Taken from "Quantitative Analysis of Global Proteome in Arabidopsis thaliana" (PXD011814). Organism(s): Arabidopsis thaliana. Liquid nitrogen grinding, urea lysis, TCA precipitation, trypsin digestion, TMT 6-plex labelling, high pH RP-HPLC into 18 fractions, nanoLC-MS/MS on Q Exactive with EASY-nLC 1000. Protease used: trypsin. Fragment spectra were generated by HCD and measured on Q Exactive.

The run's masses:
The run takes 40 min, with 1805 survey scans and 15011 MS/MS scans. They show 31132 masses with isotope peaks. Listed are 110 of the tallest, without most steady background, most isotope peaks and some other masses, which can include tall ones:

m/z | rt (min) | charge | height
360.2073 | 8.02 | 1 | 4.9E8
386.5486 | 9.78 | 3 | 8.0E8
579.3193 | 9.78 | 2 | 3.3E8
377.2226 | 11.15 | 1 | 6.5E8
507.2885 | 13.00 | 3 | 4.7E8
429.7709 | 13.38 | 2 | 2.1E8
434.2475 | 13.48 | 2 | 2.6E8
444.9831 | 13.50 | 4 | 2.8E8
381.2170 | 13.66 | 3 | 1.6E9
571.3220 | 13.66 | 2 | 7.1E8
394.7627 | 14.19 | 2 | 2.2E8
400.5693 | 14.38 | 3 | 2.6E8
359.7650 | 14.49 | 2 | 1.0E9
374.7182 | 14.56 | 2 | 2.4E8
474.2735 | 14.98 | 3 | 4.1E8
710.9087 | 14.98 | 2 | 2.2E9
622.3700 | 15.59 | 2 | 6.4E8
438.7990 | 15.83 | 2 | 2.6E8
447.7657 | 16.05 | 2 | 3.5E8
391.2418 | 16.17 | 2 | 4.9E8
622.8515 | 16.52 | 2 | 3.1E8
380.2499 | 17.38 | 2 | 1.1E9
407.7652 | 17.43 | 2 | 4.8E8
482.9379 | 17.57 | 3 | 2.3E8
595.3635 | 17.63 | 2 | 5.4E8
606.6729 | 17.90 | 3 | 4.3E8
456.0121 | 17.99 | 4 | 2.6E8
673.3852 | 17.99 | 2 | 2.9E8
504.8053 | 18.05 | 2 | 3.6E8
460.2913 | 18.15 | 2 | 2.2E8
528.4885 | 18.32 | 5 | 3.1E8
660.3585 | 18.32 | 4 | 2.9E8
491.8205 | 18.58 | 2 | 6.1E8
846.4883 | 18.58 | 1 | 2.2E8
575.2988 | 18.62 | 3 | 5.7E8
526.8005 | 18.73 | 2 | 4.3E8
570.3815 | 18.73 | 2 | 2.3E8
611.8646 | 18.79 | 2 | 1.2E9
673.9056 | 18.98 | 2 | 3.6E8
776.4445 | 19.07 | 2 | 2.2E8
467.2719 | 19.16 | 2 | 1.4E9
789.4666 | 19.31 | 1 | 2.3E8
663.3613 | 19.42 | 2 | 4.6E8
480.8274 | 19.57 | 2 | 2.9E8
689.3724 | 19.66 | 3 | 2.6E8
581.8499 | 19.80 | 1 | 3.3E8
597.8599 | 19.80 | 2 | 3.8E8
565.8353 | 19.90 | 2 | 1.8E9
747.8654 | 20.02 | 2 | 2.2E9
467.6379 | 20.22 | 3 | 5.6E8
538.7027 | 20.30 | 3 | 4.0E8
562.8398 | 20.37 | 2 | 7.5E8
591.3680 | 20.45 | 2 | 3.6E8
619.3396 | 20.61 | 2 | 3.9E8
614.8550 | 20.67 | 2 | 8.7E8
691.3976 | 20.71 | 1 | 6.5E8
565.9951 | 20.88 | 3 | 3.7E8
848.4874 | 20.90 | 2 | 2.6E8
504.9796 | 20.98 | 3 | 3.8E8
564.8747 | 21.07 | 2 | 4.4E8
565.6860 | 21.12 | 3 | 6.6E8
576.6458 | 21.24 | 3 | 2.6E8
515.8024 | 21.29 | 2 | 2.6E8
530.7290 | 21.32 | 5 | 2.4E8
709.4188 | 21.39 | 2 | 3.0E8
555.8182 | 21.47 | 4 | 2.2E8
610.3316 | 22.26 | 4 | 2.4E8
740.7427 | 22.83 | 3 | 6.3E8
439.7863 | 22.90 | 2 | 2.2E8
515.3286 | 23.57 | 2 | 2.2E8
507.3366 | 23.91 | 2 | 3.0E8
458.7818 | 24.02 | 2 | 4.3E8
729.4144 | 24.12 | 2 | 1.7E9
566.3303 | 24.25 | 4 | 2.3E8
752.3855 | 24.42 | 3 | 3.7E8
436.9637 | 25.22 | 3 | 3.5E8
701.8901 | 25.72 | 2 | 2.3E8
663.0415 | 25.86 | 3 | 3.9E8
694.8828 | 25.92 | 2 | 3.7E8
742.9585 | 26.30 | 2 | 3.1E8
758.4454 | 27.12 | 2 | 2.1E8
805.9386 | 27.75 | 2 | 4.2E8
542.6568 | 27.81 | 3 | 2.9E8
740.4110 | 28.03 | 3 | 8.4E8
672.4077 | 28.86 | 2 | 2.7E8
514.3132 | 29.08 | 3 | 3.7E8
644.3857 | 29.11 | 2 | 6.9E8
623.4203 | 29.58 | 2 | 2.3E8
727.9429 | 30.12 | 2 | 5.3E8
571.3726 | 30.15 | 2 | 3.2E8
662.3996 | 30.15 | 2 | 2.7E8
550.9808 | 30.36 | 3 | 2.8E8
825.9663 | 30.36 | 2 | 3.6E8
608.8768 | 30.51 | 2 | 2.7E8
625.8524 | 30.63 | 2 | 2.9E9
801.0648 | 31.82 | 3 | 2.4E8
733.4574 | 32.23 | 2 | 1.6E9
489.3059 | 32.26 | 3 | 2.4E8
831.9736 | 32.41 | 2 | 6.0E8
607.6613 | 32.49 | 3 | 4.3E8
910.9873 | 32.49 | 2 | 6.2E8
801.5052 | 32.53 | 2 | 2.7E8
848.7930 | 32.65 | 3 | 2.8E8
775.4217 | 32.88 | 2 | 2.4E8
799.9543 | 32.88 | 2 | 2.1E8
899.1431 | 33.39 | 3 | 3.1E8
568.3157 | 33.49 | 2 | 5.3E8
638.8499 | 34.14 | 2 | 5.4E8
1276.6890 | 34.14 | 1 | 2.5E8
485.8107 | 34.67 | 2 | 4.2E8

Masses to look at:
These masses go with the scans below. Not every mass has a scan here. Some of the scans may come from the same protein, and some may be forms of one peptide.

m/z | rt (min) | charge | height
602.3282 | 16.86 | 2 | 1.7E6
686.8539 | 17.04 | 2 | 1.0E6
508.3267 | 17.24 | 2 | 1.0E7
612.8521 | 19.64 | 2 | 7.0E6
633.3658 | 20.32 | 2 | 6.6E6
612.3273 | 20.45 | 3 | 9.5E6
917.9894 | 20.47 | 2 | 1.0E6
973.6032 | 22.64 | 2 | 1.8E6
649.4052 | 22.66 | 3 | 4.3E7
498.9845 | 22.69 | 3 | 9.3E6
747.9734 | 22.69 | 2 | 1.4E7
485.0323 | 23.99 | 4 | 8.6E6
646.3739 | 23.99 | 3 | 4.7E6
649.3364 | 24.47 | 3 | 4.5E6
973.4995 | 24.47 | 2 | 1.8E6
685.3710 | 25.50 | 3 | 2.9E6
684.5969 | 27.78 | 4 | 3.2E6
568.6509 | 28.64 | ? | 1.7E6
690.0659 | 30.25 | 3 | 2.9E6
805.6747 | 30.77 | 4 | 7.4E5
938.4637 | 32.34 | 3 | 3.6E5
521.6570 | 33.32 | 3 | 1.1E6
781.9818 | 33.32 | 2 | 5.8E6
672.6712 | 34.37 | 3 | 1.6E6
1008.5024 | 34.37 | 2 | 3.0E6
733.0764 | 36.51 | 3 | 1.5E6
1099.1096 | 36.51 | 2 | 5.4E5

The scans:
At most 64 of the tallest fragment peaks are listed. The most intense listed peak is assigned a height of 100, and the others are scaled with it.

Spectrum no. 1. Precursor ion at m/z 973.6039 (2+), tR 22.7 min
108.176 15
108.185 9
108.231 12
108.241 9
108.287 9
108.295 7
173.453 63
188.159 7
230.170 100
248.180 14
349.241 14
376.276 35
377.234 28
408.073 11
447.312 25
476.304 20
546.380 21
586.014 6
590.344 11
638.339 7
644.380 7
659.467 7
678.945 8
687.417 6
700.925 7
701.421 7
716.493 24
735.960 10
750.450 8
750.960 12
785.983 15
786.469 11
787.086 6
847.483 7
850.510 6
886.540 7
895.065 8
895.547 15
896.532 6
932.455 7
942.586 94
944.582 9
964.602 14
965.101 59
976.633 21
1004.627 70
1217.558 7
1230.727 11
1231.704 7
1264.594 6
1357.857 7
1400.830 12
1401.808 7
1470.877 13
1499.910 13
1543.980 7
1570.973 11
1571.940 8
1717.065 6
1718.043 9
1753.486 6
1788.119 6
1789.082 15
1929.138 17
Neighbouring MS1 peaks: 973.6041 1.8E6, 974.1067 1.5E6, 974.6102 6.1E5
Peaks accounted for:
y1 +K(tmt): 376.276
y2 +A: 447.312
y3 +V: 546.380
y4 +I: 659.467
y5 +G: 716.493
y7 +PE: 942.586
y9²⁺ +GK(tmt): 678.945
y10 +N: 1470.877
y10²⁺: 735.960
b1 +(tmt)-F: 377.234
b2 +V: 476.304
b3 +N: 590.344
b5 +GK(tmt): 1004.627
b7 +PE: 1230.727
b8²⁺ +G: 644.380
b9 +I: 1400.830
b9²⁺: 700.925
b10 +V: 1499.910
b10²⁺: 750.450
b11²⁺ +A: 785.983
a1: 349.241
a5: 976.633
prec-H2O²⁺: 964.602
prec-NH3²⁺: 965.101
intact tag: 230.170
b9²⁺+i: 701.421
Possible peptides:
#1 (tmt)-FVNGK(tmt)PEGIVAK(tmt) (confidence 99%)
Source protein: Photosystem II reaction center PSB28 protein, chloroplastic (PSB28, Q8W0Y8)

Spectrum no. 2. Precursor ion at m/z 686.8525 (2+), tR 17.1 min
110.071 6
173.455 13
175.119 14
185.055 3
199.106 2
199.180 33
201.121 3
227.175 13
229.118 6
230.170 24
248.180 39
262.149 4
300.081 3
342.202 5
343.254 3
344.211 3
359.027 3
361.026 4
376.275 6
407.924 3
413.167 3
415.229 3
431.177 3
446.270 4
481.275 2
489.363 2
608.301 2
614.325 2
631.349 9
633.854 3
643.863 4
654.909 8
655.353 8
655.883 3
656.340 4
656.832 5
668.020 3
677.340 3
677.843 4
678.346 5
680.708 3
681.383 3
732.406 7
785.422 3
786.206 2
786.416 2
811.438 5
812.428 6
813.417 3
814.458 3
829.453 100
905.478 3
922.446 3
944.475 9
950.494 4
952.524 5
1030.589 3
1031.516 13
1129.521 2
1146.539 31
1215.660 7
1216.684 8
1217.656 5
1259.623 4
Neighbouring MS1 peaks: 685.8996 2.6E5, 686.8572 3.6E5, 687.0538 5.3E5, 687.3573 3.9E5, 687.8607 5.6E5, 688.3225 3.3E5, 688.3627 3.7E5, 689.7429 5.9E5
Peaks accounted for:
y1 +R: 175.119
y2 +S: 262.149
y4 +AL: 446.270
y6 +GQ: 631.349
y7 +T: 732.406
y8 +P: 829.453
y8²⁺: 415.229
y9 +D: 944.475
y10 +S: 1031.516
y11 +D: 1146.539
y12 +L: 1259.623
b2 +IL: 227.175
b3 +D: 342.202
y6-NH3: 614.325
y8-H2O: 811.438
y8-NH3: 812.428
y11-NH3: 1129.521
a2: 199.180
prec-H2O²⁺: 677.843
prec-NH3²⁺: 678.346
internal PT: 199.106
internal LS: 201.121
internal LD: 229.118
internal LDSD: 431.177
Possible peptides:
#1 ILDSDPTGQALSR (confidence 90%)
Source protein: hypothetical protein (AT9943_LOCUS19399, A0A7G2F951)

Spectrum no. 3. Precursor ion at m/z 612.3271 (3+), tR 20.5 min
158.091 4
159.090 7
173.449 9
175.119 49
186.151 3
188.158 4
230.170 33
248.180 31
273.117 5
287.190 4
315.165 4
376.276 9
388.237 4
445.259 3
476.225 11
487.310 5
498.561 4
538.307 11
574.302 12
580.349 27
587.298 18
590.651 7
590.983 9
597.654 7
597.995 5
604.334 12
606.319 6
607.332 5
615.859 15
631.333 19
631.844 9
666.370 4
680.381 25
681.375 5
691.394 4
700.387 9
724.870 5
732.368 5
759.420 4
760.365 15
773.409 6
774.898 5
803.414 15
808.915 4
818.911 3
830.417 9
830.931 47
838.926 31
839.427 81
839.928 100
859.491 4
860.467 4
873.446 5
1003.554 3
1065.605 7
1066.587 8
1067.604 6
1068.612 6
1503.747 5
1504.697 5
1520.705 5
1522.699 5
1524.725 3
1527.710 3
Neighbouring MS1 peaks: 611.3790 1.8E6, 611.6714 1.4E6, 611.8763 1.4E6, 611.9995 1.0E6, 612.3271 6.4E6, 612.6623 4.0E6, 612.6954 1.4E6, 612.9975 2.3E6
Peaks accounted for:
y1 +R: 175.119
y3 +WD: 476.225
y6²⁺ +LK(tmt)E: 538.307
y11²⁺: 774.898
b1 +(tmt)-G: 287.190
b2 +T: 388.237
b3 +G: 445.259
b4 +E: 574.302
b5 +G: 631.333
b6 +E: 760.365
b7 +L: 873.446
b8²⁺ +K(tmt): 615.859
b9²⁺ +E: 680.381
b10²⁺ +W: 773.409
b11²⁺ +D: 830.931
y1-NH3: 158.091
y2-NH3: 273.117
a6: 732.368
prec-H2O³⁺: 606.319
Imm-W: 159.090
intact tag: 230.170
Possible peptides:
#1 (tmt)-GTGEGELK(tmt)EWDR (confidence 99%)
Source protein: Linoleate 9S-lipoxygenase 1 (LOX1, Q06327)

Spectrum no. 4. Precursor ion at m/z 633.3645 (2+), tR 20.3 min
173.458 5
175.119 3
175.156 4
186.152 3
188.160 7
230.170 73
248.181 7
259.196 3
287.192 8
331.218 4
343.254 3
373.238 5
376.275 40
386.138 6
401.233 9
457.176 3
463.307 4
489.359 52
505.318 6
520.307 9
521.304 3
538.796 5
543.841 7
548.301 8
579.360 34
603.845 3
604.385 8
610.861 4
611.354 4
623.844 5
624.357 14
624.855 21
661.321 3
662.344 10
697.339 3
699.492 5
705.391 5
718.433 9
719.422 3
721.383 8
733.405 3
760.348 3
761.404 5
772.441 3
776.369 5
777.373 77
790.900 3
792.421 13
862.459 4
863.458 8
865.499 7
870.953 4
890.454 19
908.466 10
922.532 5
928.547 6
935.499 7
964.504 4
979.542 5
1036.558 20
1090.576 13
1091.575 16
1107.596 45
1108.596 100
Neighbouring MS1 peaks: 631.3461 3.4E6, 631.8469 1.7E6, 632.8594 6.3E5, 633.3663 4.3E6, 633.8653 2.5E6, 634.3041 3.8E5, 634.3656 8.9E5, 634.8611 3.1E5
Peaks accounted for:
y1 +K(tmt): 376.275
y2 +I: 489.359
y3 +D: 604.385
y4 +N: 718.433
y5 +F: 865.499
y6 +N: 979.542
b1 +(tmt)-G: 287.192
b2 +N: 401.233
b3 +F: 548.301
b4 +N: 662.344
b5 +D: 777.373
b6 +I: 890.454
b5-NH3: 760.348
a1: 259.196
a2: 373.238
a3: 520.307
a6: 862.459
prec-H2O²⁺: 624.357
prec-NH3²⁺: 624.855
intact tag: 230.170
Possible peptides:
#1 (tmt)-GNFNDIK(tmt) (confidence 90%)
Source protein: 2-oxoglutarate dehydrogenase, mitochondrial (AT9943_LOCUS23167, A0A7G2FPY4)

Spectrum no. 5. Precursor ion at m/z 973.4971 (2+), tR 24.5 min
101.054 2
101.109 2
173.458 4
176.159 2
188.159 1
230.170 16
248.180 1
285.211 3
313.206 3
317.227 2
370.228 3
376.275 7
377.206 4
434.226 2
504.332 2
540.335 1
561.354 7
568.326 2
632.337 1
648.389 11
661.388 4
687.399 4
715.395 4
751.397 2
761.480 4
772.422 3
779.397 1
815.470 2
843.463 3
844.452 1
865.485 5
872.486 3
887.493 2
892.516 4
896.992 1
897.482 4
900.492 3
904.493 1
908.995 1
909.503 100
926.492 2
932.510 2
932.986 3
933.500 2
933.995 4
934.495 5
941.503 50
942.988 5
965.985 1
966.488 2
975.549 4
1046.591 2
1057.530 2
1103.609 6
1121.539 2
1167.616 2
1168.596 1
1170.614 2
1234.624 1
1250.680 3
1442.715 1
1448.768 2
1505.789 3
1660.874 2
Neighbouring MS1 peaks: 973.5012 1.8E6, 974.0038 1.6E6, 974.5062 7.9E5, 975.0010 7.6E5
Peaks accounted for:
y1 +K(tmt): 376.275
y2 +Q: 504.332
y3 +G: 561.354
y4 +S: 648.389
y5 +I: 761.480
y6 +M: 892.516
y9 +GAM(ox): 1167.616
b1 +(tmt)-M(ox): 377.206
b2 +G: 434.226
b4 +PT: 632.337
b5 +F: 779.397
y7-CH4SO: 975.549
y8-CH4SO: 1046.591
y9-CH4SO: 1103.609
y10-CH4SO: 1250.680
b2-CH4SO: 370.228
b4-CH4SO: 568.326
b5-CH4SO: 715.395
b6-CH4SO: 772.422
b7-CH4SO: 843.463
b9-CH4SO: 1121.539
b10-CH4SO: 1234.624
a5: 751.397
prec-CH4SO²⁺: 941.503
intact tag: 230.170
Possible peptides:
#1 (tmt)-M(ox)GPTFGAM(ox)MISGQK(tmt) (confidence 90%)
Source protein: Thiamine thiazole synthase, chloroplastic (THI1, Q38814)

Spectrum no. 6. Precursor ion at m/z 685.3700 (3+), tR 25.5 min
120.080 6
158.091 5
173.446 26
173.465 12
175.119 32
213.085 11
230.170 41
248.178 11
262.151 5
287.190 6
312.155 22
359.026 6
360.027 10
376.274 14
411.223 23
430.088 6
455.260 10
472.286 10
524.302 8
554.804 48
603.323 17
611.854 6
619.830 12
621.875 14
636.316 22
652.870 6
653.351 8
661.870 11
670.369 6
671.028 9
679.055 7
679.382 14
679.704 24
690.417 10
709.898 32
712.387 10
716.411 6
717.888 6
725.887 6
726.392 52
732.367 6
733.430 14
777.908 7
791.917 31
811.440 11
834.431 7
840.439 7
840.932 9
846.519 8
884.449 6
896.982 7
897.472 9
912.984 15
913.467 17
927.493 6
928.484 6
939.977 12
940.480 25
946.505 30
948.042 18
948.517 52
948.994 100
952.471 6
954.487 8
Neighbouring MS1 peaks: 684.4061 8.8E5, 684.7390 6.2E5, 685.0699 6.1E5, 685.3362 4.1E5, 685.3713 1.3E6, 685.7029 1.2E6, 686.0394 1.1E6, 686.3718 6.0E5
Peaks accounted for:
y1 +R: 175.119
y2 +S: 262.151
y4 +PL: 472.286
y5 +M: 603.323
y6 +E: 732.367
y8 +LT: 946.505
y10²⁺ +K(tmt)D: 709.898
y13²⁺ +FSD: 884.449
b1 +(tmt)-G: 287.190
b4 +FSD: 636.316
b6²⁺ +K(tmt)D: 554.804
b8²⁺ +LT: 661.870
b9²⁺ +E: 726.392
b10²⁺ +M: 791.917
b11²⁺ +P: 840.439
b12²⁺ +L: 896.982
y1-NH3: 158.091
y4-NH3: 455.260
y8-H2O: 928.484
b8-H2O²⁺: 652.870
b8-NH3²⁺: 653.351
b9-NH3²⁺: 717.888
prec-NH3³⁺: 679.704
Imm-F: 120.080
intact tag: 230.170
Possible peptides:
#1 (tmt)-GFSDK(tmt)DLTEMPLSR (confidence 99%)
Source protein: ATP-dependent 6-phosphofructokinase 5, chloroplastic (PFK5, Q8VYN6)

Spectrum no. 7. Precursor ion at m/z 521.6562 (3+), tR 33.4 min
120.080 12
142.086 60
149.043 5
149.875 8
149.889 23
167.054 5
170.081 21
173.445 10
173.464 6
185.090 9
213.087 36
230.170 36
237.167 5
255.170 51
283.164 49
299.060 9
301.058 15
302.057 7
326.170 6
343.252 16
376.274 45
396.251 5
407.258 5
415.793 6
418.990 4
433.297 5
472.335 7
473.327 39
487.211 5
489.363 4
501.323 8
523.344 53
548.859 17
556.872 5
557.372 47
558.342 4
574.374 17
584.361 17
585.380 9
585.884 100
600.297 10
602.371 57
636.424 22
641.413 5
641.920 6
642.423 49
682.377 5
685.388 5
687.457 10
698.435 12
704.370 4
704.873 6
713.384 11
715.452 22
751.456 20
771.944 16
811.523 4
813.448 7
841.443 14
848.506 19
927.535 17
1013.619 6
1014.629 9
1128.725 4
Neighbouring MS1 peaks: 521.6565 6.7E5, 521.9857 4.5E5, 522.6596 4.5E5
Peaks accounted for:
y1 +K(tmt): 376.274
y2 +F: 523.344
y3 +I: 636.424
y4 +D: 751.456
y5 +P: 848.506
b1 +(tmt)-L: 343.252
b3 +TG: 501.323
b4 +T: 602.371
b5 +I: 715.452
b7 +PD: 927.535
b4-H2O: 584.361
a3: 473.327
a4: 574.374
a5: 687.457
internal IPD: 326.170
Imm-F: 120.080
intact tag: 230.170
Possible peptides:
#1 (tmt)-LTGTIPDIFK(tmt) (confidence 99%)
Source protein: Leucine-rich repeat-containing N-terminal plant-type domain-containing protein (C24_LOCUS3299, A0A5S9WLJ4)

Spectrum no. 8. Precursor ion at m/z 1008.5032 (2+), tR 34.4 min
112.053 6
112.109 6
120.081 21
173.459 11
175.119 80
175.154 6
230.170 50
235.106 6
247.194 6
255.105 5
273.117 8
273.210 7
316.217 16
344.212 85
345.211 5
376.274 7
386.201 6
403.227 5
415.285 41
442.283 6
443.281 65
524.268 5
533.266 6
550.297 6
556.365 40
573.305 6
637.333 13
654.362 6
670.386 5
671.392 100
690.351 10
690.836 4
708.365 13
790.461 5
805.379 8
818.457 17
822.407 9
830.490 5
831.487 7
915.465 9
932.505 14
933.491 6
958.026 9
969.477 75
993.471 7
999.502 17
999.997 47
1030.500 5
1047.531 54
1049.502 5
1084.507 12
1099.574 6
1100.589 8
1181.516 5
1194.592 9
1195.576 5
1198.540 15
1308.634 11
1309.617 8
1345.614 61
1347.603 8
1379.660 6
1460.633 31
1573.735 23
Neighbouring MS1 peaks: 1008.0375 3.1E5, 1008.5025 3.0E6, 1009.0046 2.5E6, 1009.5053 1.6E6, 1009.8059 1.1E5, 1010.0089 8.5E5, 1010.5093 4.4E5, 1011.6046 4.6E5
Peaks accounted for:
y1 +R: 175.119
y3 +LD: 403.227
y4 +F: 550.297
y5 +S: 637.333
y6 +A: 708.365
y7 +N: 822.407
y8 +F: 969.477
y9 +D: 1084.507
y10 +N: 1198.540
y11 +F: 1345.614
y12 +D: 1460.633
y13 +L: 1573.735
b1 +(tmt)-N: 344.212
b2 +V: 443.281
b3 +L: 556.365
b4 +D: 671.392
b5 +F: 818.457
b6 +N: 932.505
b7 +D: 1047.531
b8 +F: 1194.592
b9 +N: 1308.634
b10 +A: 1379.660
y2-NH3: 273.117
y3-NH3: 386.201
y4-NH3: 533.266
y6-H2O: 690.351
y7-NH3: 805.379
y10-NH3: 1181.516
b4-NH3: 654.362
b6-NH3: 915.465
b7-NH3: 1030.500
a1: 316.217
a2: 415.285
a5: 790.461
prec-H2O²⁺: 999.502
prec-NH3²⁺: 999.997
internal SF: 235.106
Imm-F: 120.081
intact tag: 230.170
Possible peptides:
#1 (tmt)-NVLDFNDFNASFLDR (confidence 99%)
Source protein: Linoleate 9S-lipoxygenase 1 (LOX1, Q06327)

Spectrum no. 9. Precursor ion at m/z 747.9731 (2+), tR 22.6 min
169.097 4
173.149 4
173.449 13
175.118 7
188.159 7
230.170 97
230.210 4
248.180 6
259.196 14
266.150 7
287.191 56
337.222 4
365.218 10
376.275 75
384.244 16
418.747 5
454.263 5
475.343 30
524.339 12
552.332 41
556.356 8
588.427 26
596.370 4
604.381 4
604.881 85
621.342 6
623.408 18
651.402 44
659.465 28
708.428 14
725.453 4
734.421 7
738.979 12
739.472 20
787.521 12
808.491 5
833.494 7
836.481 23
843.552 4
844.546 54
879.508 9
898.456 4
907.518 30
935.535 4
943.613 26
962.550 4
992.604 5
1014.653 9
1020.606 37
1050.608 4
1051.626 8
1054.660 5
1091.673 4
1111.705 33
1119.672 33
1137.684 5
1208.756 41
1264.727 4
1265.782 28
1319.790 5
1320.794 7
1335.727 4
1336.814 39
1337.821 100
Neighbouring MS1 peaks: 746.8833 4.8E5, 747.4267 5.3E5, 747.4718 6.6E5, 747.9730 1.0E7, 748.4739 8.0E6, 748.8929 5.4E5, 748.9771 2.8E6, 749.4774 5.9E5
Peaks accounted for:
y1 +K(tmt): 376.275
y2 +V: 475.343
y3 +L: 588.427
y4 +A: 659.465
y5 +Q: 787.521
y6 +G: 844.546
y7 +V: 943.613
y8 +A: 1014.653
y9 +P: 1111.705
y9²⁺: 556.356
y10 +P: 1208.756
y10²⁺: 604.881
b1 +(tmt)-G: 287.191
b2 +P: 384.244
b4 +PA: 552.332
b5 +V: 651.402
b6 +G: 708.428
b7 +Q: 836.481
b8 +A: 907.518
b9 +L: 1020.606
b10 +V: 1119.672
y10-NH3²⁺: 596.370
a1: 259.196
a4: 524.339
a5: 623.408
a7: 808.491
a9: 992.604
a10: 1091.673
internal PA: 169.097
internal PPA: 266.150
internal PPAV: 365.218
intact tag: 230.170
Possible peptides:
#1 (tmt)-GPPAVGQALVK(tmt) (confidence 99%)
Source protein: Arginine--tRNA ligase, chloroplastic/mitochondrial (EMB1027, O23247)

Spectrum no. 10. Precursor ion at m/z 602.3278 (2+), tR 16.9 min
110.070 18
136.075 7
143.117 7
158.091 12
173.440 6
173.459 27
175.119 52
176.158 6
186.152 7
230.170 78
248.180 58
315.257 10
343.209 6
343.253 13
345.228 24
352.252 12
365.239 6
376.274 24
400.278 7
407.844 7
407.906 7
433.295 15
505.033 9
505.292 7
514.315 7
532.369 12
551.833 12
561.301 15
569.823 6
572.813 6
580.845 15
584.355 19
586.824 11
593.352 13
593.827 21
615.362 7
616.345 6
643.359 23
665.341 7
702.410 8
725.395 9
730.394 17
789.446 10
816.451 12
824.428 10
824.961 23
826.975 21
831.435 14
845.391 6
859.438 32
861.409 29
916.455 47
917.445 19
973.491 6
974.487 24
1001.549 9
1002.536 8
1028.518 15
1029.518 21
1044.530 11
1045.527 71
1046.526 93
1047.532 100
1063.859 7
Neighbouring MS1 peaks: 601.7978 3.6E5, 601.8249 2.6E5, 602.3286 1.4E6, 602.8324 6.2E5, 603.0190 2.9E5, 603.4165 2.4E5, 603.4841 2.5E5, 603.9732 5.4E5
Peaks accounted for:
y1 +R: 175.119
y3 +GI: 345.228
y5 +SE: 561.301
y8 +GNE: 861.409
b1 +(tmt)-L: 343.253
b2 +G: 400.278
b3 +N: 514.315
b4 +E: 643.359
b5 +S: 730.394
b6 +E: 859.438
b7 +G: 916.455
y1-NH3: 158.091
a1: 315.257
prec-NH3²⁺: 593.827
intact tag: 230.170
Possible peptides:
#1 (tmt)-LGNESEGIR (confidence 99%)
Source protein: Cytochrome b561 and DOMON domain-containing protein At3g25290 (At3g25290, Q9LSE7)

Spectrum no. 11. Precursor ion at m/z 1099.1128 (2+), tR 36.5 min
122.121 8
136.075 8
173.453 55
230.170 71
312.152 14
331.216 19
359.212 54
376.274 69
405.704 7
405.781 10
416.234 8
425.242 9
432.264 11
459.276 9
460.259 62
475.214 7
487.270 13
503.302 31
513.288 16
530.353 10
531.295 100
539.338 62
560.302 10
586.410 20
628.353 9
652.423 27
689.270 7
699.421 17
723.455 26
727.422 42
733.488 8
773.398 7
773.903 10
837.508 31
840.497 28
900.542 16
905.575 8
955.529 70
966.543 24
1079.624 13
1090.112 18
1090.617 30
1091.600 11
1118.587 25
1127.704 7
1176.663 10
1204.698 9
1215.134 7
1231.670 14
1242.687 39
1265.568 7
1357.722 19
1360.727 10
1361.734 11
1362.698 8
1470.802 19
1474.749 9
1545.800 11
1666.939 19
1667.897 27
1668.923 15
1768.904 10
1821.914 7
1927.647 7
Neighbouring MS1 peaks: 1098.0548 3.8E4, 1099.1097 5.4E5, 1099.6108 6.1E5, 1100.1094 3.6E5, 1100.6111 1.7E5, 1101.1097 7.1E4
Peaks accounted for:
y1 +K(tmt): 376.274
y2 +Y: 539.338
y3 +L: 652.423
y4 +A: 723.455
y5 +N: 837.508
y6 +E: 966.543
y7 +L: 1079.624
y8 +Y: 1242.687
y9 +D: 1357.722
y10 +L: 1470.802
y12 +PV: 1666.939
b1 +(tmt)-E: 359.212
b2 +T: 460.259
b3 +A: 531.295
b4 +P: 628.353
b5 +V: 727.422
b6 +L: 840.497
b7 +D: 955.529
b8 +Y: 1118.587
b9 +L: 1231.670
b10 +E: 1360.727
b11 +N: 1474.749
b12 +A: 1545.800
b14 +LY: 1821.914
b3-H2O: 513.288
a1: 331.216
a2: 432.264
a3: 503.302
a5: 699.421
prec-H2O²⁺: 1090.112
prec-NH3²⁺: 1090.617
internal PVLD: 425.242
Imm-Y: 136.075
intact tag: 230.170
b10+i: 1361.734
Possible peptides:
#1 (tmt)-ETAPVLDYLENALYK(tmt) (confidence 99%)
Source protein: Glutathione S-transferase L3 (GSTL3, Q9LZ06)

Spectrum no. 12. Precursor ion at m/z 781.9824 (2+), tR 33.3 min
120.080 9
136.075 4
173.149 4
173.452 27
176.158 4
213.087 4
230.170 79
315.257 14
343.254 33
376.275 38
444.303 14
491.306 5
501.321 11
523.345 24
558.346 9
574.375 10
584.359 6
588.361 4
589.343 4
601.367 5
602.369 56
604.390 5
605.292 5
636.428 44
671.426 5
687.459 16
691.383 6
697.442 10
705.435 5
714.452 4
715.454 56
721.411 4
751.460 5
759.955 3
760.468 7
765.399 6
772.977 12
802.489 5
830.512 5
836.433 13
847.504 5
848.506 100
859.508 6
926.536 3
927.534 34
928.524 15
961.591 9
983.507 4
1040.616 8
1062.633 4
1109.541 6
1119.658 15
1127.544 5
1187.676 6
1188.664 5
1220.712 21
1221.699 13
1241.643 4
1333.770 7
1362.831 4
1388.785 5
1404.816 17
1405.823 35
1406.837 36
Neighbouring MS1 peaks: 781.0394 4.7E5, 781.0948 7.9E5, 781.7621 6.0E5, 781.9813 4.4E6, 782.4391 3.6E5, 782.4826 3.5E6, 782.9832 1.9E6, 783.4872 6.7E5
The same neutral mass as scan 7, at another charge and at about the same time. The peaks in common include that scan's b4, b5, b7, y1, y2, y3, y4 and y5.
Peaks accounted for:
y1 +K(tmt): 376.275
y2 +F: 523.345
y3 +I: 636.428
y4 +D: 751.460
y5 +P: 848.506
y6 +I: 961.591
y7 +T: 1062.633
y8 +G: 1119.658
y9 +T: 1220.712
b1 +(tmt)-L: 343.254
b2 +T: 444.303
b3 +G: 501.321
b4 +T: 602.369
b5 +I: 715.454
b7 +PD: 927.534
b8 +I: 1040.616
b9 +F: 1187.676
b4-H2O: 584.359
b5-H2O: 697.442
a1: 315.257
a4: 574.375
a5: 687.459
prec-H2O²⁺: 772.977
internal PD: 213.087
Imm-F: 120.080
intact tag: 230.170
Possible peptides:
#1 (tmt)-LTGTIPDIFK(tmt) (confidence 99%)
Source protein: Leucine-rich repeat-containing N-terminal plant-type domain-containing protein (C24_LOCUS3299, A0A5S9WLJ4)

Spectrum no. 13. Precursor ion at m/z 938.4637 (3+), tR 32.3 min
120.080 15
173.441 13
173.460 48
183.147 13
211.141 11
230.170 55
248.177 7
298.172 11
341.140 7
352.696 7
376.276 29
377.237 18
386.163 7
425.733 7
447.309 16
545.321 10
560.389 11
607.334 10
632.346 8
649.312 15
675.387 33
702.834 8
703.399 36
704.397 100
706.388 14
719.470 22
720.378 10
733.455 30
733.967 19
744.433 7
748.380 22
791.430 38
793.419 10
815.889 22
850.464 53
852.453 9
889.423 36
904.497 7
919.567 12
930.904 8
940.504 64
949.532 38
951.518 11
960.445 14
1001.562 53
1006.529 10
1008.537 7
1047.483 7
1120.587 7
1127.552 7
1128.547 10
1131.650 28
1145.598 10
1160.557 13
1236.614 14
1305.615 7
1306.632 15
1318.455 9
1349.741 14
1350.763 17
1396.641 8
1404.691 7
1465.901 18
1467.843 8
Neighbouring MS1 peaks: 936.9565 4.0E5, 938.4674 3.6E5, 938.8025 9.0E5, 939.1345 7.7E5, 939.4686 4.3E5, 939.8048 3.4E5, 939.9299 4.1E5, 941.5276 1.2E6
Peaks accounted for:
y2 +K(tmt)A: 447.309
y3 +C(cam): 607.334
y4 +P: 704.397
y4²⁺: 352.696
y5 +S: 791.430
y6 +L: 904.497
y7 +P: 1001.562
y9 +GS: 1145.598
y10 +C(cam): 1305.615
b1 +(tmt)-F: 377.237
b3 +PA: 545.321
b4 +S: 632.346
b5 +A: 703.399
b6 +F: 850.464
b7 +V: 949.532
b9 +GN: 1120.587
y17-NH3²⁺: 1047.483
internal SPL: 298.172
internal VGND: 386.163
Imm-F: 120.080
intact tag: 230.170
Possible peptides:
#1 (tmt)-FPASAFVGNDC(cam)LC(cam)GSPLSPC(cam)K(tmt)A (confidence 99%)
Source protein: Leucine-rich repeat-containing N-terminal plant-type domain-containing protein (C24_LOCUS3299, A0A5S9WLJ4)

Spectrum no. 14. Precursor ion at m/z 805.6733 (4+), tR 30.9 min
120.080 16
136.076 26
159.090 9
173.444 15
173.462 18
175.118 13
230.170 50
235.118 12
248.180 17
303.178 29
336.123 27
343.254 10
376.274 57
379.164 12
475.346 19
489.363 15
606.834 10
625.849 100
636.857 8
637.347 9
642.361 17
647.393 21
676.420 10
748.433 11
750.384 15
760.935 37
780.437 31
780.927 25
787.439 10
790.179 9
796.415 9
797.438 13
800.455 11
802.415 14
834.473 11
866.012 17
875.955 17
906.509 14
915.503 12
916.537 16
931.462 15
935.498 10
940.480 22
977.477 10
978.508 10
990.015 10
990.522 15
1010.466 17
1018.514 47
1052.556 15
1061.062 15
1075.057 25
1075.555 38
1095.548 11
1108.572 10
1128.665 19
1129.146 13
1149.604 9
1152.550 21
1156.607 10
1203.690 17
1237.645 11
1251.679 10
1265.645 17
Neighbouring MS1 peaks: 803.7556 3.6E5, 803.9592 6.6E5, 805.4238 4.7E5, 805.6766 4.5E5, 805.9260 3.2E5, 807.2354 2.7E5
Peaks accounted for:
y1 +K(tmt): 376.274
y2 +V: 475.346
y4 +GD: 647.393
y5 +T: 748.433
y7 +TG: 906.509
y19²⁺: 1075.555
b14²⁺: 875.955
b15²⁺ +E: 940.480
b16²⁺ +V: 990.015
b17²⁺ +G: 1018.514
b18²⁺ +L: 1075.057
b19²⁺ +Y: 1156.607
y6-H2O: 787.439
y8-NH3: 1052.556
b8-NH3: 1108.572
b10-H2O: 1265.645
b15-H2O²⁺: 931.462
Imm-F: 120.080
Imm-Y: 136.076
intact tag: 230.170
b16²⁺+i: 990.522
Possible peptides:
#1 (tmt)-QIFSEFSGGTRPVDEVGLYTGTGDVK(tmt) with an M+2 precursor (confidence 85%)
Source protein: 2-oxoglutarate dehydrogenase, mitochondrial (AT9943_LOCUS23167, A0A7G2FPY4)

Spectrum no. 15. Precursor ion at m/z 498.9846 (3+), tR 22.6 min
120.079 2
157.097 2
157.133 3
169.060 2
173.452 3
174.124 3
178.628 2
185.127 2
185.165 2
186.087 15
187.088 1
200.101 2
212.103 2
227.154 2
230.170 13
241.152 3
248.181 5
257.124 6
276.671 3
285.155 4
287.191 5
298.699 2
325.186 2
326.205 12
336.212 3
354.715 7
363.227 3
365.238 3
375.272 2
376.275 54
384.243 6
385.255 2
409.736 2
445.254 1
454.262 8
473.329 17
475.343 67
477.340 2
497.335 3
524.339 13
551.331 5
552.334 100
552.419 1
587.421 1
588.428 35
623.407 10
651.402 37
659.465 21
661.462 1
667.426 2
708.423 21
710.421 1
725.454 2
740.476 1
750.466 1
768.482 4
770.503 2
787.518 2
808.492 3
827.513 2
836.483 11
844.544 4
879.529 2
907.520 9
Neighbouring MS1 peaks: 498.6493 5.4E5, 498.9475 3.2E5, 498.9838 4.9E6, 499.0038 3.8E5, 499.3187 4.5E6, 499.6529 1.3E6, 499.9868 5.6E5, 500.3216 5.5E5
The same neutral mass as scan 9, in a different charge state and at about the same time. Recurring here: that scan's b7, b8, y1, y2, y3, y4, y5 and y6.
Peaks accounted for:
y1 +K(tmt): 376.275
y2 +V: 475.343
y3 +L: 588.428
y4 +A: 659.465
y5 +Q: 787.518
y6 +G: 844.544
b1 +(tmt)-G: 287.191
b2 +P: 384.243
b4 +PA: 552.334
b5 +V: 651.402
b6 +G: 708.423
b7 +Q: 836.483
b8 +A: 907.520
y5-NH3: 770.503
y6-NH3: 827.513
a4: 524.339
a5: 623.407
a7: 808.492
a8: 879.529
internal VG: 157.097
internal AL-CO: 157.133
internal AL: 185.127
internal GQ: 186.087
internal QA: 200.101
internal GQA: 257.124
internal VGQ: 285.155
internal PAVG: 325.186
intact tag: 230.170
Possible peptides:
#1 (tmt)-GPPAVGQALVK(tmt) (confidence 99%)
Source protein: Arginine--tRNA ligase, chloroplastic/mitochondrial (EMB1027, O23247)

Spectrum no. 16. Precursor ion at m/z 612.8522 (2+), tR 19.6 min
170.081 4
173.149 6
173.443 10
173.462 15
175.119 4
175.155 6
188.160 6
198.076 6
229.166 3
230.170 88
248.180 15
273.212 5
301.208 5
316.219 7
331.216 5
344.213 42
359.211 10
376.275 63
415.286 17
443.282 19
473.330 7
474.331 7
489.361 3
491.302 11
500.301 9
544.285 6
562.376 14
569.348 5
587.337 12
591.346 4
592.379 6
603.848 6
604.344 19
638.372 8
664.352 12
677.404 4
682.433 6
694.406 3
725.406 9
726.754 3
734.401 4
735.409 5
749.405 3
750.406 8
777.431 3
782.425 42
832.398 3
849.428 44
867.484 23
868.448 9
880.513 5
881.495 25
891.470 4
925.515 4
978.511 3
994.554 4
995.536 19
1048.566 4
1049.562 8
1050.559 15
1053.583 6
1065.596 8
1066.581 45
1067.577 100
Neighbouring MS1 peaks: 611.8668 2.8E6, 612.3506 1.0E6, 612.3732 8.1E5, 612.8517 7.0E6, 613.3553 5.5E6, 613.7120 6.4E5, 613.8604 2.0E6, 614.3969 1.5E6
Peaks accounted for:
y1 +K(tmt): 376.275
y2 +D: 491.302
y3 +F: 638.372
y4 +S: 725.406
y5 +G: 782.425
y6 +V: 881.495
b1 +(tmt)-N: 344.213
b2 +V: 443.282
b3 +G: 500.301
b4 +S: 587.337
b5 +F: 734.401
b6 +D: 849.428
b6-NH3: 832.398
a1: 316.219
a2: 415.286
prec-H2O²⁺: 603.848
prec-NH3²⁺: 604.344
intact tag: 230.170
Possible peptides:
#1 (tmt)-NVGSFDK(tmt) (confidence 99%)
Source protein: Iron-sulfur cluster assembly protein 1 (ISU1, O49627) (or a close relative)

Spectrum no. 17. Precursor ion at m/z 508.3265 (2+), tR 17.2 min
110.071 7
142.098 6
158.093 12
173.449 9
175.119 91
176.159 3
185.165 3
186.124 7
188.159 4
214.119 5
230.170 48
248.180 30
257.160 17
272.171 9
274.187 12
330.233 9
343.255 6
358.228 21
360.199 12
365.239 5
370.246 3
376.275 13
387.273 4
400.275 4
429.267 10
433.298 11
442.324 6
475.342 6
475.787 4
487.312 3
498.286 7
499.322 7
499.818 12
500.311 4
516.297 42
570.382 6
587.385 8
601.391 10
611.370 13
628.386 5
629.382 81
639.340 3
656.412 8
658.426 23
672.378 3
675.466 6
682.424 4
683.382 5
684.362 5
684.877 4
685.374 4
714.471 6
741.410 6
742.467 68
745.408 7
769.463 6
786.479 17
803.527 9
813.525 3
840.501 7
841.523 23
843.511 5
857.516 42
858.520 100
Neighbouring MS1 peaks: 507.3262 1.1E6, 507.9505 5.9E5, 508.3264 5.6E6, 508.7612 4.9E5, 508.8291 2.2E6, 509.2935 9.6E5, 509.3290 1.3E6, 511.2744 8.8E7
Peaks accounted for:
y1 +R: 175.119
y2 +V: 274.187
y3 +I: 387.273
y5 +SI: 587.385
y6 +A: 658.426
b1 +(tmt)-Q: 358.228
b2 +A: 429.267
b3 +S: 516.297
b4 +I: 629.382
b5 +I: 742.467
b6 +V: 841.523
y1-NH3: 158.093
y2-NH3: 257.160
y3-NH3: 370.246
b3-H2O: 498.286
b4-H2O: 611.370
a1: 330.233
a5: 714.471
prec-H2O²⁺: 499.322
prec-NH3²⁺: 499.818
intact tag: 230.170
Possible peptides:
#1 (tmt)-QASIIVR (confidence 99%)
Source protein: Phenylalanine--tRNA ligase beta subunit, cytoplasmic (At1g72550, Q9SGE9)

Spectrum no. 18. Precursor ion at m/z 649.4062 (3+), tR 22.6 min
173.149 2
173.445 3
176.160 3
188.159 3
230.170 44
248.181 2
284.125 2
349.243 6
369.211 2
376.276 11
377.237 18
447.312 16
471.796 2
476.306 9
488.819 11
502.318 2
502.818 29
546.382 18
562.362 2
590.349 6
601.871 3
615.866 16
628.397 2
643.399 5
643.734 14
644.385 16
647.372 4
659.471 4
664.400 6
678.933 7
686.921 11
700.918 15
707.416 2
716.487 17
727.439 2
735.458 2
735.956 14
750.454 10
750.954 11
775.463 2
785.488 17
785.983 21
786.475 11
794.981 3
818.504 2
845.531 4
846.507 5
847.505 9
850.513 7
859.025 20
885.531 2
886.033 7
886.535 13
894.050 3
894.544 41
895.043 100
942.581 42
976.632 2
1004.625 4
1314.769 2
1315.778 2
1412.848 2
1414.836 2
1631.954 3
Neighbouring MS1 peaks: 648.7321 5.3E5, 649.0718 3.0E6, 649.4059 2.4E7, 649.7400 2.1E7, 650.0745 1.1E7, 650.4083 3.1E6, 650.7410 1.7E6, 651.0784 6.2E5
The same neutral mass as scan 1, at another charge and at about the same time. Recurring here: scan 1's y1, y2, y3, y4, y5, y7, y9²⁺ and y10²⁺.
Peaks accounted for:
y1 +K(tmt): 376.276
y2 +A: 447.312
y3 +V: 546.382
y4 +I: 659.471
y5 +G: 716.487
y6 +E: 845.531
y7 +P: 942.581
y7²⁺: 471.796
y9²⁺ +GK(tmt): 678.933
y10²⁺ +N: 735.956
y11²⁺ +V: 785.488
b1 +(tmt)-F: 377.237
b2 +V: 476.306
b3 +N: 590.349
b4 +G: 647.372
b5 +K(tmt): 1004.625
b5²⁺: 502.818
b7²⁺ +PE: 615.866
b9²⁺ +GI: 700.918
b10²⁺ +V: 750.454
y10-NH3²⁺: 727.439
a1: 349.243
a5: 976.632
prec-H2O³⁺: 643.399
prec-NH3³⁺: 643.734
internal PEG: 284.125
internal VNGK(tmt): 628.397
intact tag: 230.170
b10²⁺+i: 750.954
y11²⁺+i: 785.983
Possible peptides:
#1 (tmt)-FVNGK(tmt)PEGIVAK(tmt) (confidence 99%)
Source protein: Photosystem II reaction center PSB28 protein, chloroplastic (PSB28, Q8W0Y8)

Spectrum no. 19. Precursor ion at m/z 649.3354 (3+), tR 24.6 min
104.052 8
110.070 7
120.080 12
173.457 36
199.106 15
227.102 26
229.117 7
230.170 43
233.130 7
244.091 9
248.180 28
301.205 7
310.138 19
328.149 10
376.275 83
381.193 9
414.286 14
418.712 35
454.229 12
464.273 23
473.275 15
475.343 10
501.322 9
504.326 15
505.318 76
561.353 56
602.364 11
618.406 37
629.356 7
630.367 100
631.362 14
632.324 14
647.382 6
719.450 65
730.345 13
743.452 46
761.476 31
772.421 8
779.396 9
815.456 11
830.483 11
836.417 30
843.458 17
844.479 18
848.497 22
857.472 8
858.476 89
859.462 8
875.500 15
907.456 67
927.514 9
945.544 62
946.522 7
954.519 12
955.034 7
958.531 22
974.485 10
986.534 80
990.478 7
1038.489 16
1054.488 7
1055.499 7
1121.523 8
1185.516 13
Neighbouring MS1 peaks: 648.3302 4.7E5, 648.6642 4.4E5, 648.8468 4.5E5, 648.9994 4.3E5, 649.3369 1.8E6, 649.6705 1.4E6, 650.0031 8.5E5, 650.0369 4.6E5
The same neutral mass as scan 5, in a different charge state and at about the same time. A modification may sit on another residue here, which would move the fragments between the two sites. The peaks in common include that scan's b4, b5, y1, y2, y3 and y5.
Peaks accounted for:
y1 +K(tmt): 376.275
y2 +Q: 504.326
y3 +G: 561.353
y5 +IS: 761.476
b4: 632.324
b5 +F: 779.396
b6 +G: 836.417
b7 +A: 907.456
b8 +M: 1038.489
b9 +M(ox): 1185.516
y4-H2O: 630.367
y4-NH3: 631.362
y5-H2O: 743.452
b6-CH4SO: 772.421
b7-CH4SO: 843.458
b9-CH4SO: 1121.523
Imm-M: 104.052
Imm-F: 120.080
intact tag: 230.170
Possible peptides:
#1 (tmt)-M(ox)GPTFGAMM(ox)ISGQK(tmt) (confidence 85%)
#2 (tmt)-M(ox)GPTFGAM(ox)MISGQK(tmt) (confidence 10%)
Source protein: Thiamine thiazole synthase, chloroplastic (THI1, Q38814)

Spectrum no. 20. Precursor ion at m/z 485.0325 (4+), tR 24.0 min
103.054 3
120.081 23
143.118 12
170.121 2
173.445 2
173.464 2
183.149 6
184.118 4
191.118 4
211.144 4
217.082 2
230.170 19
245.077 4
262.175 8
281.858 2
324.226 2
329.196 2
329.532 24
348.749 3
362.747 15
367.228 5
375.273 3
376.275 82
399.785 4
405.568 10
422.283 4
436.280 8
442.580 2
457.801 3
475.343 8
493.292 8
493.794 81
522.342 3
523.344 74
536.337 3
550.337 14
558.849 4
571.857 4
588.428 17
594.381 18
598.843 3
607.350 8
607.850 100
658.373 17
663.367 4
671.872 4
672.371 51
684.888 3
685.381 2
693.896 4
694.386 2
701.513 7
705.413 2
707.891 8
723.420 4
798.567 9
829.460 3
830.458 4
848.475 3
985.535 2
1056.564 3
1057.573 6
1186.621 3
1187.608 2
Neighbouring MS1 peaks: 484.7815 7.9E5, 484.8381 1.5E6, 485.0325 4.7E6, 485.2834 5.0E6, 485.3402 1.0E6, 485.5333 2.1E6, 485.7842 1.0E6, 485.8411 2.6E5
Peaks accounted for:
y1 +K(tmt): 376.275
y2 +F: 523.344
y2²⁺: 262.175
y3 +A: 594.381
y4 +E: 723.420
b1 +(tmt)-H: 367.228
b1²⁺: 184.118
b2²⁺ +K(tmt): 362.747
b3²⁺ +F: 436.280
b4²⁺ +D: 493.794
b4³⁺: 329.532
b5²⁺ +L: 550.337
b6²⁺ +D: 607.850
b6³⁺: 405.568
b7²⁺ +E: 672.371
b8²⁺ +A: 707.891
y4-H2O: 705.413
b6-H2O²⁺: 598.843
b7-H2O²⁺: 663.367
internal DE-CO: 217.082
internal DE: 245.077
Imm-F: 120.081
intact tag: 230.170
Possible peptides:
#1 (tmt)-HK(tmt)FDLDEAFK(tmt) (confidence 99%)
Source protein: Arginine--tRNA ligase, chloroplastic/mitochondrial (EMB1027, O23247)

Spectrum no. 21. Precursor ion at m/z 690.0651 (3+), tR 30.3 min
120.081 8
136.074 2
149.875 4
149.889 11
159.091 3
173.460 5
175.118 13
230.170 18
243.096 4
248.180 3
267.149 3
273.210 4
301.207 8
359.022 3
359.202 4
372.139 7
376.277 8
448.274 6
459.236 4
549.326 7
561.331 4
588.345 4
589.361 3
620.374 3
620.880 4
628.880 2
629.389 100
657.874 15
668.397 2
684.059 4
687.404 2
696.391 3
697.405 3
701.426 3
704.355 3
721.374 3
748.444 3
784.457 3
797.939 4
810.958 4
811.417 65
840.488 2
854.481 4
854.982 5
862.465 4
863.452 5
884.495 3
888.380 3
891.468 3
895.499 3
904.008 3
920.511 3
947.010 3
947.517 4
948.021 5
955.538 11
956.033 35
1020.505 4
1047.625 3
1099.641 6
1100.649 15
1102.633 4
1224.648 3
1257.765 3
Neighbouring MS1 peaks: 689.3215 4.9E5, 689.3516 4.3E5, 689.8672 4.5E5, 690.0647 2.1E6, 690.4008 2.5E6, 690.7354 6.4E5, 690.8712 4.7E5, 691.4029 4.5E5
Peaks accounted for:
y1 +R: 175.118
y5: 561.331
y7 +K(tmt)E: 1047.625
y9 +PI: 1257.765
y9²⁺: 629.389
y12²⁺ +TFD: 810.958
y13²⁺ +F: 884.495
b1 +(tmt)-A: 301.207
b2 +F: 448.274
b3 +T: 549.326
b4 +F: 696.391
b5 +D: 811.417
b10²⁺: 797.939
b11²⁺ +I: 854.481
b12²⁺ +V: 904.008
y9-H2O²⁺: 620.374
y9-NH3²⁺: 620.880
b12-NH3²⁺: 895.499
a1: 273.210
a4: 668.397
prec-H2O³⁺: 684.059
Imm-F: 120.081
intact tag: 230.170
b11²⁺+i: 854.982
Possible peptides:
#1 (tmt)-AFTFDPIK(tmt)ESIVSR (confidence 99%)
Source protein: Thiamine thiazole synthase, chloroplastic (THI1, Q38814)

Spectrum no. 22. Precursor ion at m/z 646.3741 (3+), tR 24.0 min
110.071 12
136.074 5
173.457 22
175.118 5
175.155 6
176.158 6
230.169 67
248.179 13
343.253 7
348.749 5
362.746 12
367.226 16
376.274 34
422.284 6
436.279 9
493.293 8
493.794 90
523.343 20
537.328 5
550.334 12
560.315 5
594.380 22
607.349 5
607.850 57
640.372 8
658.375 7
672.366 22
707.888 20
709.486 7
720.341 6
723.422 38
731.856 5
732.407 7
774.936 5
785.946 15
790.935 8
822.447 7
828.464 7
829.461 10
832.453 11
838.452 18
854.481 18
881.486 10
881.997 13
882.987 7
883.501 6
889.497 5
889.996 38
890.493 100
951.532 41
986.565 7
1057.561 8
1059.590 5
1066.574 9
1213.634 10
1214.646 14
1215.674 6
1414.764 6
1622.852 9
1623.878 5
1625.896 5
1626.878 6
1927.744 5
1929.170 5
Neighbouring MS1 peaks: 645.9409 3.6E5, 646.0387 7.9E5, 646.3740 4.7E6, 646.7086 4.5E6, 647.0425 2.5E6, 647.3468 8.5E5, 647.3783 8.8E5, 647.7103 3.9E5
The same neutral mass as scan 20, in a different charge state and at about the same time. The peaks in common include that scan's b5²⁺, b6²⁺, b7²⁺, b8²⁺, y1, y2, y3 and y4.
Peaks accounted for:
y1 +K(tmt): 376.274
y2 +F: 523.343
y3 +A: 594.380
y4 +E: 723.422
y5 +D: 838.452
y6 +L: 951.532
y8 +FD: 1213.634
y9²⁺ +K(tmt): 785.946
b1 +(tmt)-H: 367.226
b2²⁺ +K(tmt): 362.746
b3²⁺ +F: 436.279
b4²⁺ +D: 493.794
b5²⁺ +L: 550.334
b6²⁺ +D: 607.850
b7²⁺ +E: 672.366
b8 +A: 1414.764
b8²⁺: 707.888
prec-H2O³⁺: 640.372
Imm-H: 110.071
intact tag: 230.169
y8+i: 1214.646
Possible peptides:
#1 (tmt)-HK(tmt)FDLDEAFK(tmt) (confidence 99%)
Source protein: Arginine--tRNA ligase, chloroplastic/mitochondrial (EMB1027, O23247)

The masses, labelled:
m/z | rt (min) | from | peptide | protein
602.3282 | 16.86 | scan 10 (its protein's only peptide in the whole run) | (tmt)-LGNESEGIR | At3g25290 (rests on one peptide)
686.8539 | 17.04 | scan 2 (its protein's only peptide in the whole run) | ILDSDPTGQALSR | hypothetical protein (A0A7G2F951) (rests on one peptide)
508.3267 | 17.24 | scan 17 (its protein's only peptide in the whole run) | (tmt)-QASIIVR | At1g72550 (rests on one peptide)
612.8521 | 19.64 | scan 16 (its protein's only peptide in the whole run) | (tmt)-NVGSFDK(tmt) | ISU1 (or a close relative) (rests on one peptide)
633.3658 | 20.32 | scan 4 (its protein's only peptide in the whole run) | (tmt)-GNFNDIK(tmt) | 2-oxoglutarate dehydrogenase, mitochondrial (A0A7G2FPY4) (rests on one peptide)
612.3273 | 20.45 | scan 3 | (tmt)-GTGEGELK(tmt)EWDR | LOX1
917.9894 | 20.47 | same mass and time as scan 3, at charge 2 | (tmt)-GTGEGELK(tmt)EWDR | LOX1
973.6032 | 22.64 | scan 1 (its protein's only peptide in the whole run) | (tmt)-FVNGK(tmt)PEGIVAK(tmt) | PSB28 (rests on one peptide)
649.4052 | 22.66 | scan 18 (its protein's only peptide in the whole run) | (tmt)-FVNGK(tmt)PEGIVAK(tmt) | PSB28 (rests on one peptide)
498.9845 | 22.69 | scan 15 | (tmt)-GPPAVGQALVK(tmt) | EMB1027
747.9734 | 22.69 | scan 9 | (tmt)-GPPAVGQALVK(tmt) | EMB1027
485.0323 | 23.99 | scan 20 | (tmt)-HK(tmt)FDLDEAFK(tmt) | EMB1027
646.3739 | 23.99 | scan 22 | (tmt)-HK(tmt)FDLDEAFK(tmt) | EMB1027
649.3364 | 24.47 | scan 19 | (tmt)-M(ox)GPTFGAMM(ox)ISGQK(tmt) (site uncertain) | THI1
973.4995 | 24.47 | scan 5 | (tmt)-M(ox)GPTFGAM(ox)MISGQK(tmt) | THI1
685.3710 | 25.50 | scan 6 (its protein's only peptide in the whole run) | (tmt)-GFSDK(tmt)DLTEMPLSR | PFK5 (rests on one peptide)
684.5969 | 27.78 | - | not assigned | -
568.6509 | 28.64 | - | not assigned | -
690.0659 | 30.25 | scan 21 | (tmt)-AFTFDPIK(tmt)ESIVSR | THI1
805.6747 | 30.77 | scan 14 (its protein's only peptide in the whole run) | (tmt)-QIFSEFSGGTRPVDEVGLYTGTGDVK(tmt) with an M+2 precursor | 2-oxoglutarate dehydrogenase, mitochondrial (A0A7G2FPY4) (rests on one peptide)
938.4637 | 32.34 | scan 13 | (tmt)-FPASAFVGNDC(cam)LC(cam)GSPLSPC(cam)K(tmt)A | Leucine-rich repeat-containing N-terminal plant-type domain-containing protein (A0A5S9WLJ4)
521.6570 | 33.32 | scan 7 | (tmt)-LTGTIPDIFK(tmt) | Leucine-rich repeat-containing N-terminal plant-type domain-containing protein (A0A5S9WLJ4)
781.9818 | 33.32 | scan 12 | (tmt)-LTGTIPDIFK(tmt) | Leucine-rich repeat-containing N-terminal plant-type domain-containing protein (A0A5S9WLJ4)
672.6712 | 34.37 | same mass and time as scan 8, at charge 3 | (tmt)-NVLDFNDFNASFLDR | LOX1
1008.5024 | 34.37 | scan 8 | (tmt)-NVLDFNDFNASFLDR | LOX1
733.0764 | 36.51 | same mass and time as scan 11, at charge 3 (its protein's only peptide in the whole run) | (tmt)-ETAPVLDYLENALYK(tmt) | GSTL3 (rests on one peptide)
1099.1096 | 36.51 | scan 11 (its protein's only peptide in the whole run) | (tmt)-ETAPVLDYLENALYK(tmt) | GSTL3 (rests on one peptide)

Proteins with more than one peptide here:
- Scans 3 and 8: 2 peptides of Linoleate 9S-lipoxygenase 1 (LOX1, Q06327). These scans cover residues 31-45 and 187-198 of its 859 residues.
- Scans 4 and 14: 2 peptides of 2-oxoglutarate dehydrogenase, mitochondrial (AT9943_LOCUS23167, A0A7G2FPY4). These scans cover residues 316-341 and 979-985 of its 1497 residues.
- Scans 5, 19 and 21: 2 peptides of Thiamine thiazole synthase, chloroplastic (THI1, Q38814). These scans cover residues 55-68 and 296-309 of its 349 residues.
- Scans 7, 12 and 13: 2 peptides of Leucine-rich repeat-containing N-terminal plant-type domain-containing protein (C24_LOCUS3299, A0A5S9WLJ4). These scans cover residues 265-274 and 511-532 of its 532 residues.
- Scans 9, 15, 20 and 22: 2 peptides of Arginine--tRNA ligase, chloroplastic/mitochondrial (EMB1027, O23247). These scans cover residues 121-131 and 268-277 of its 642 residues.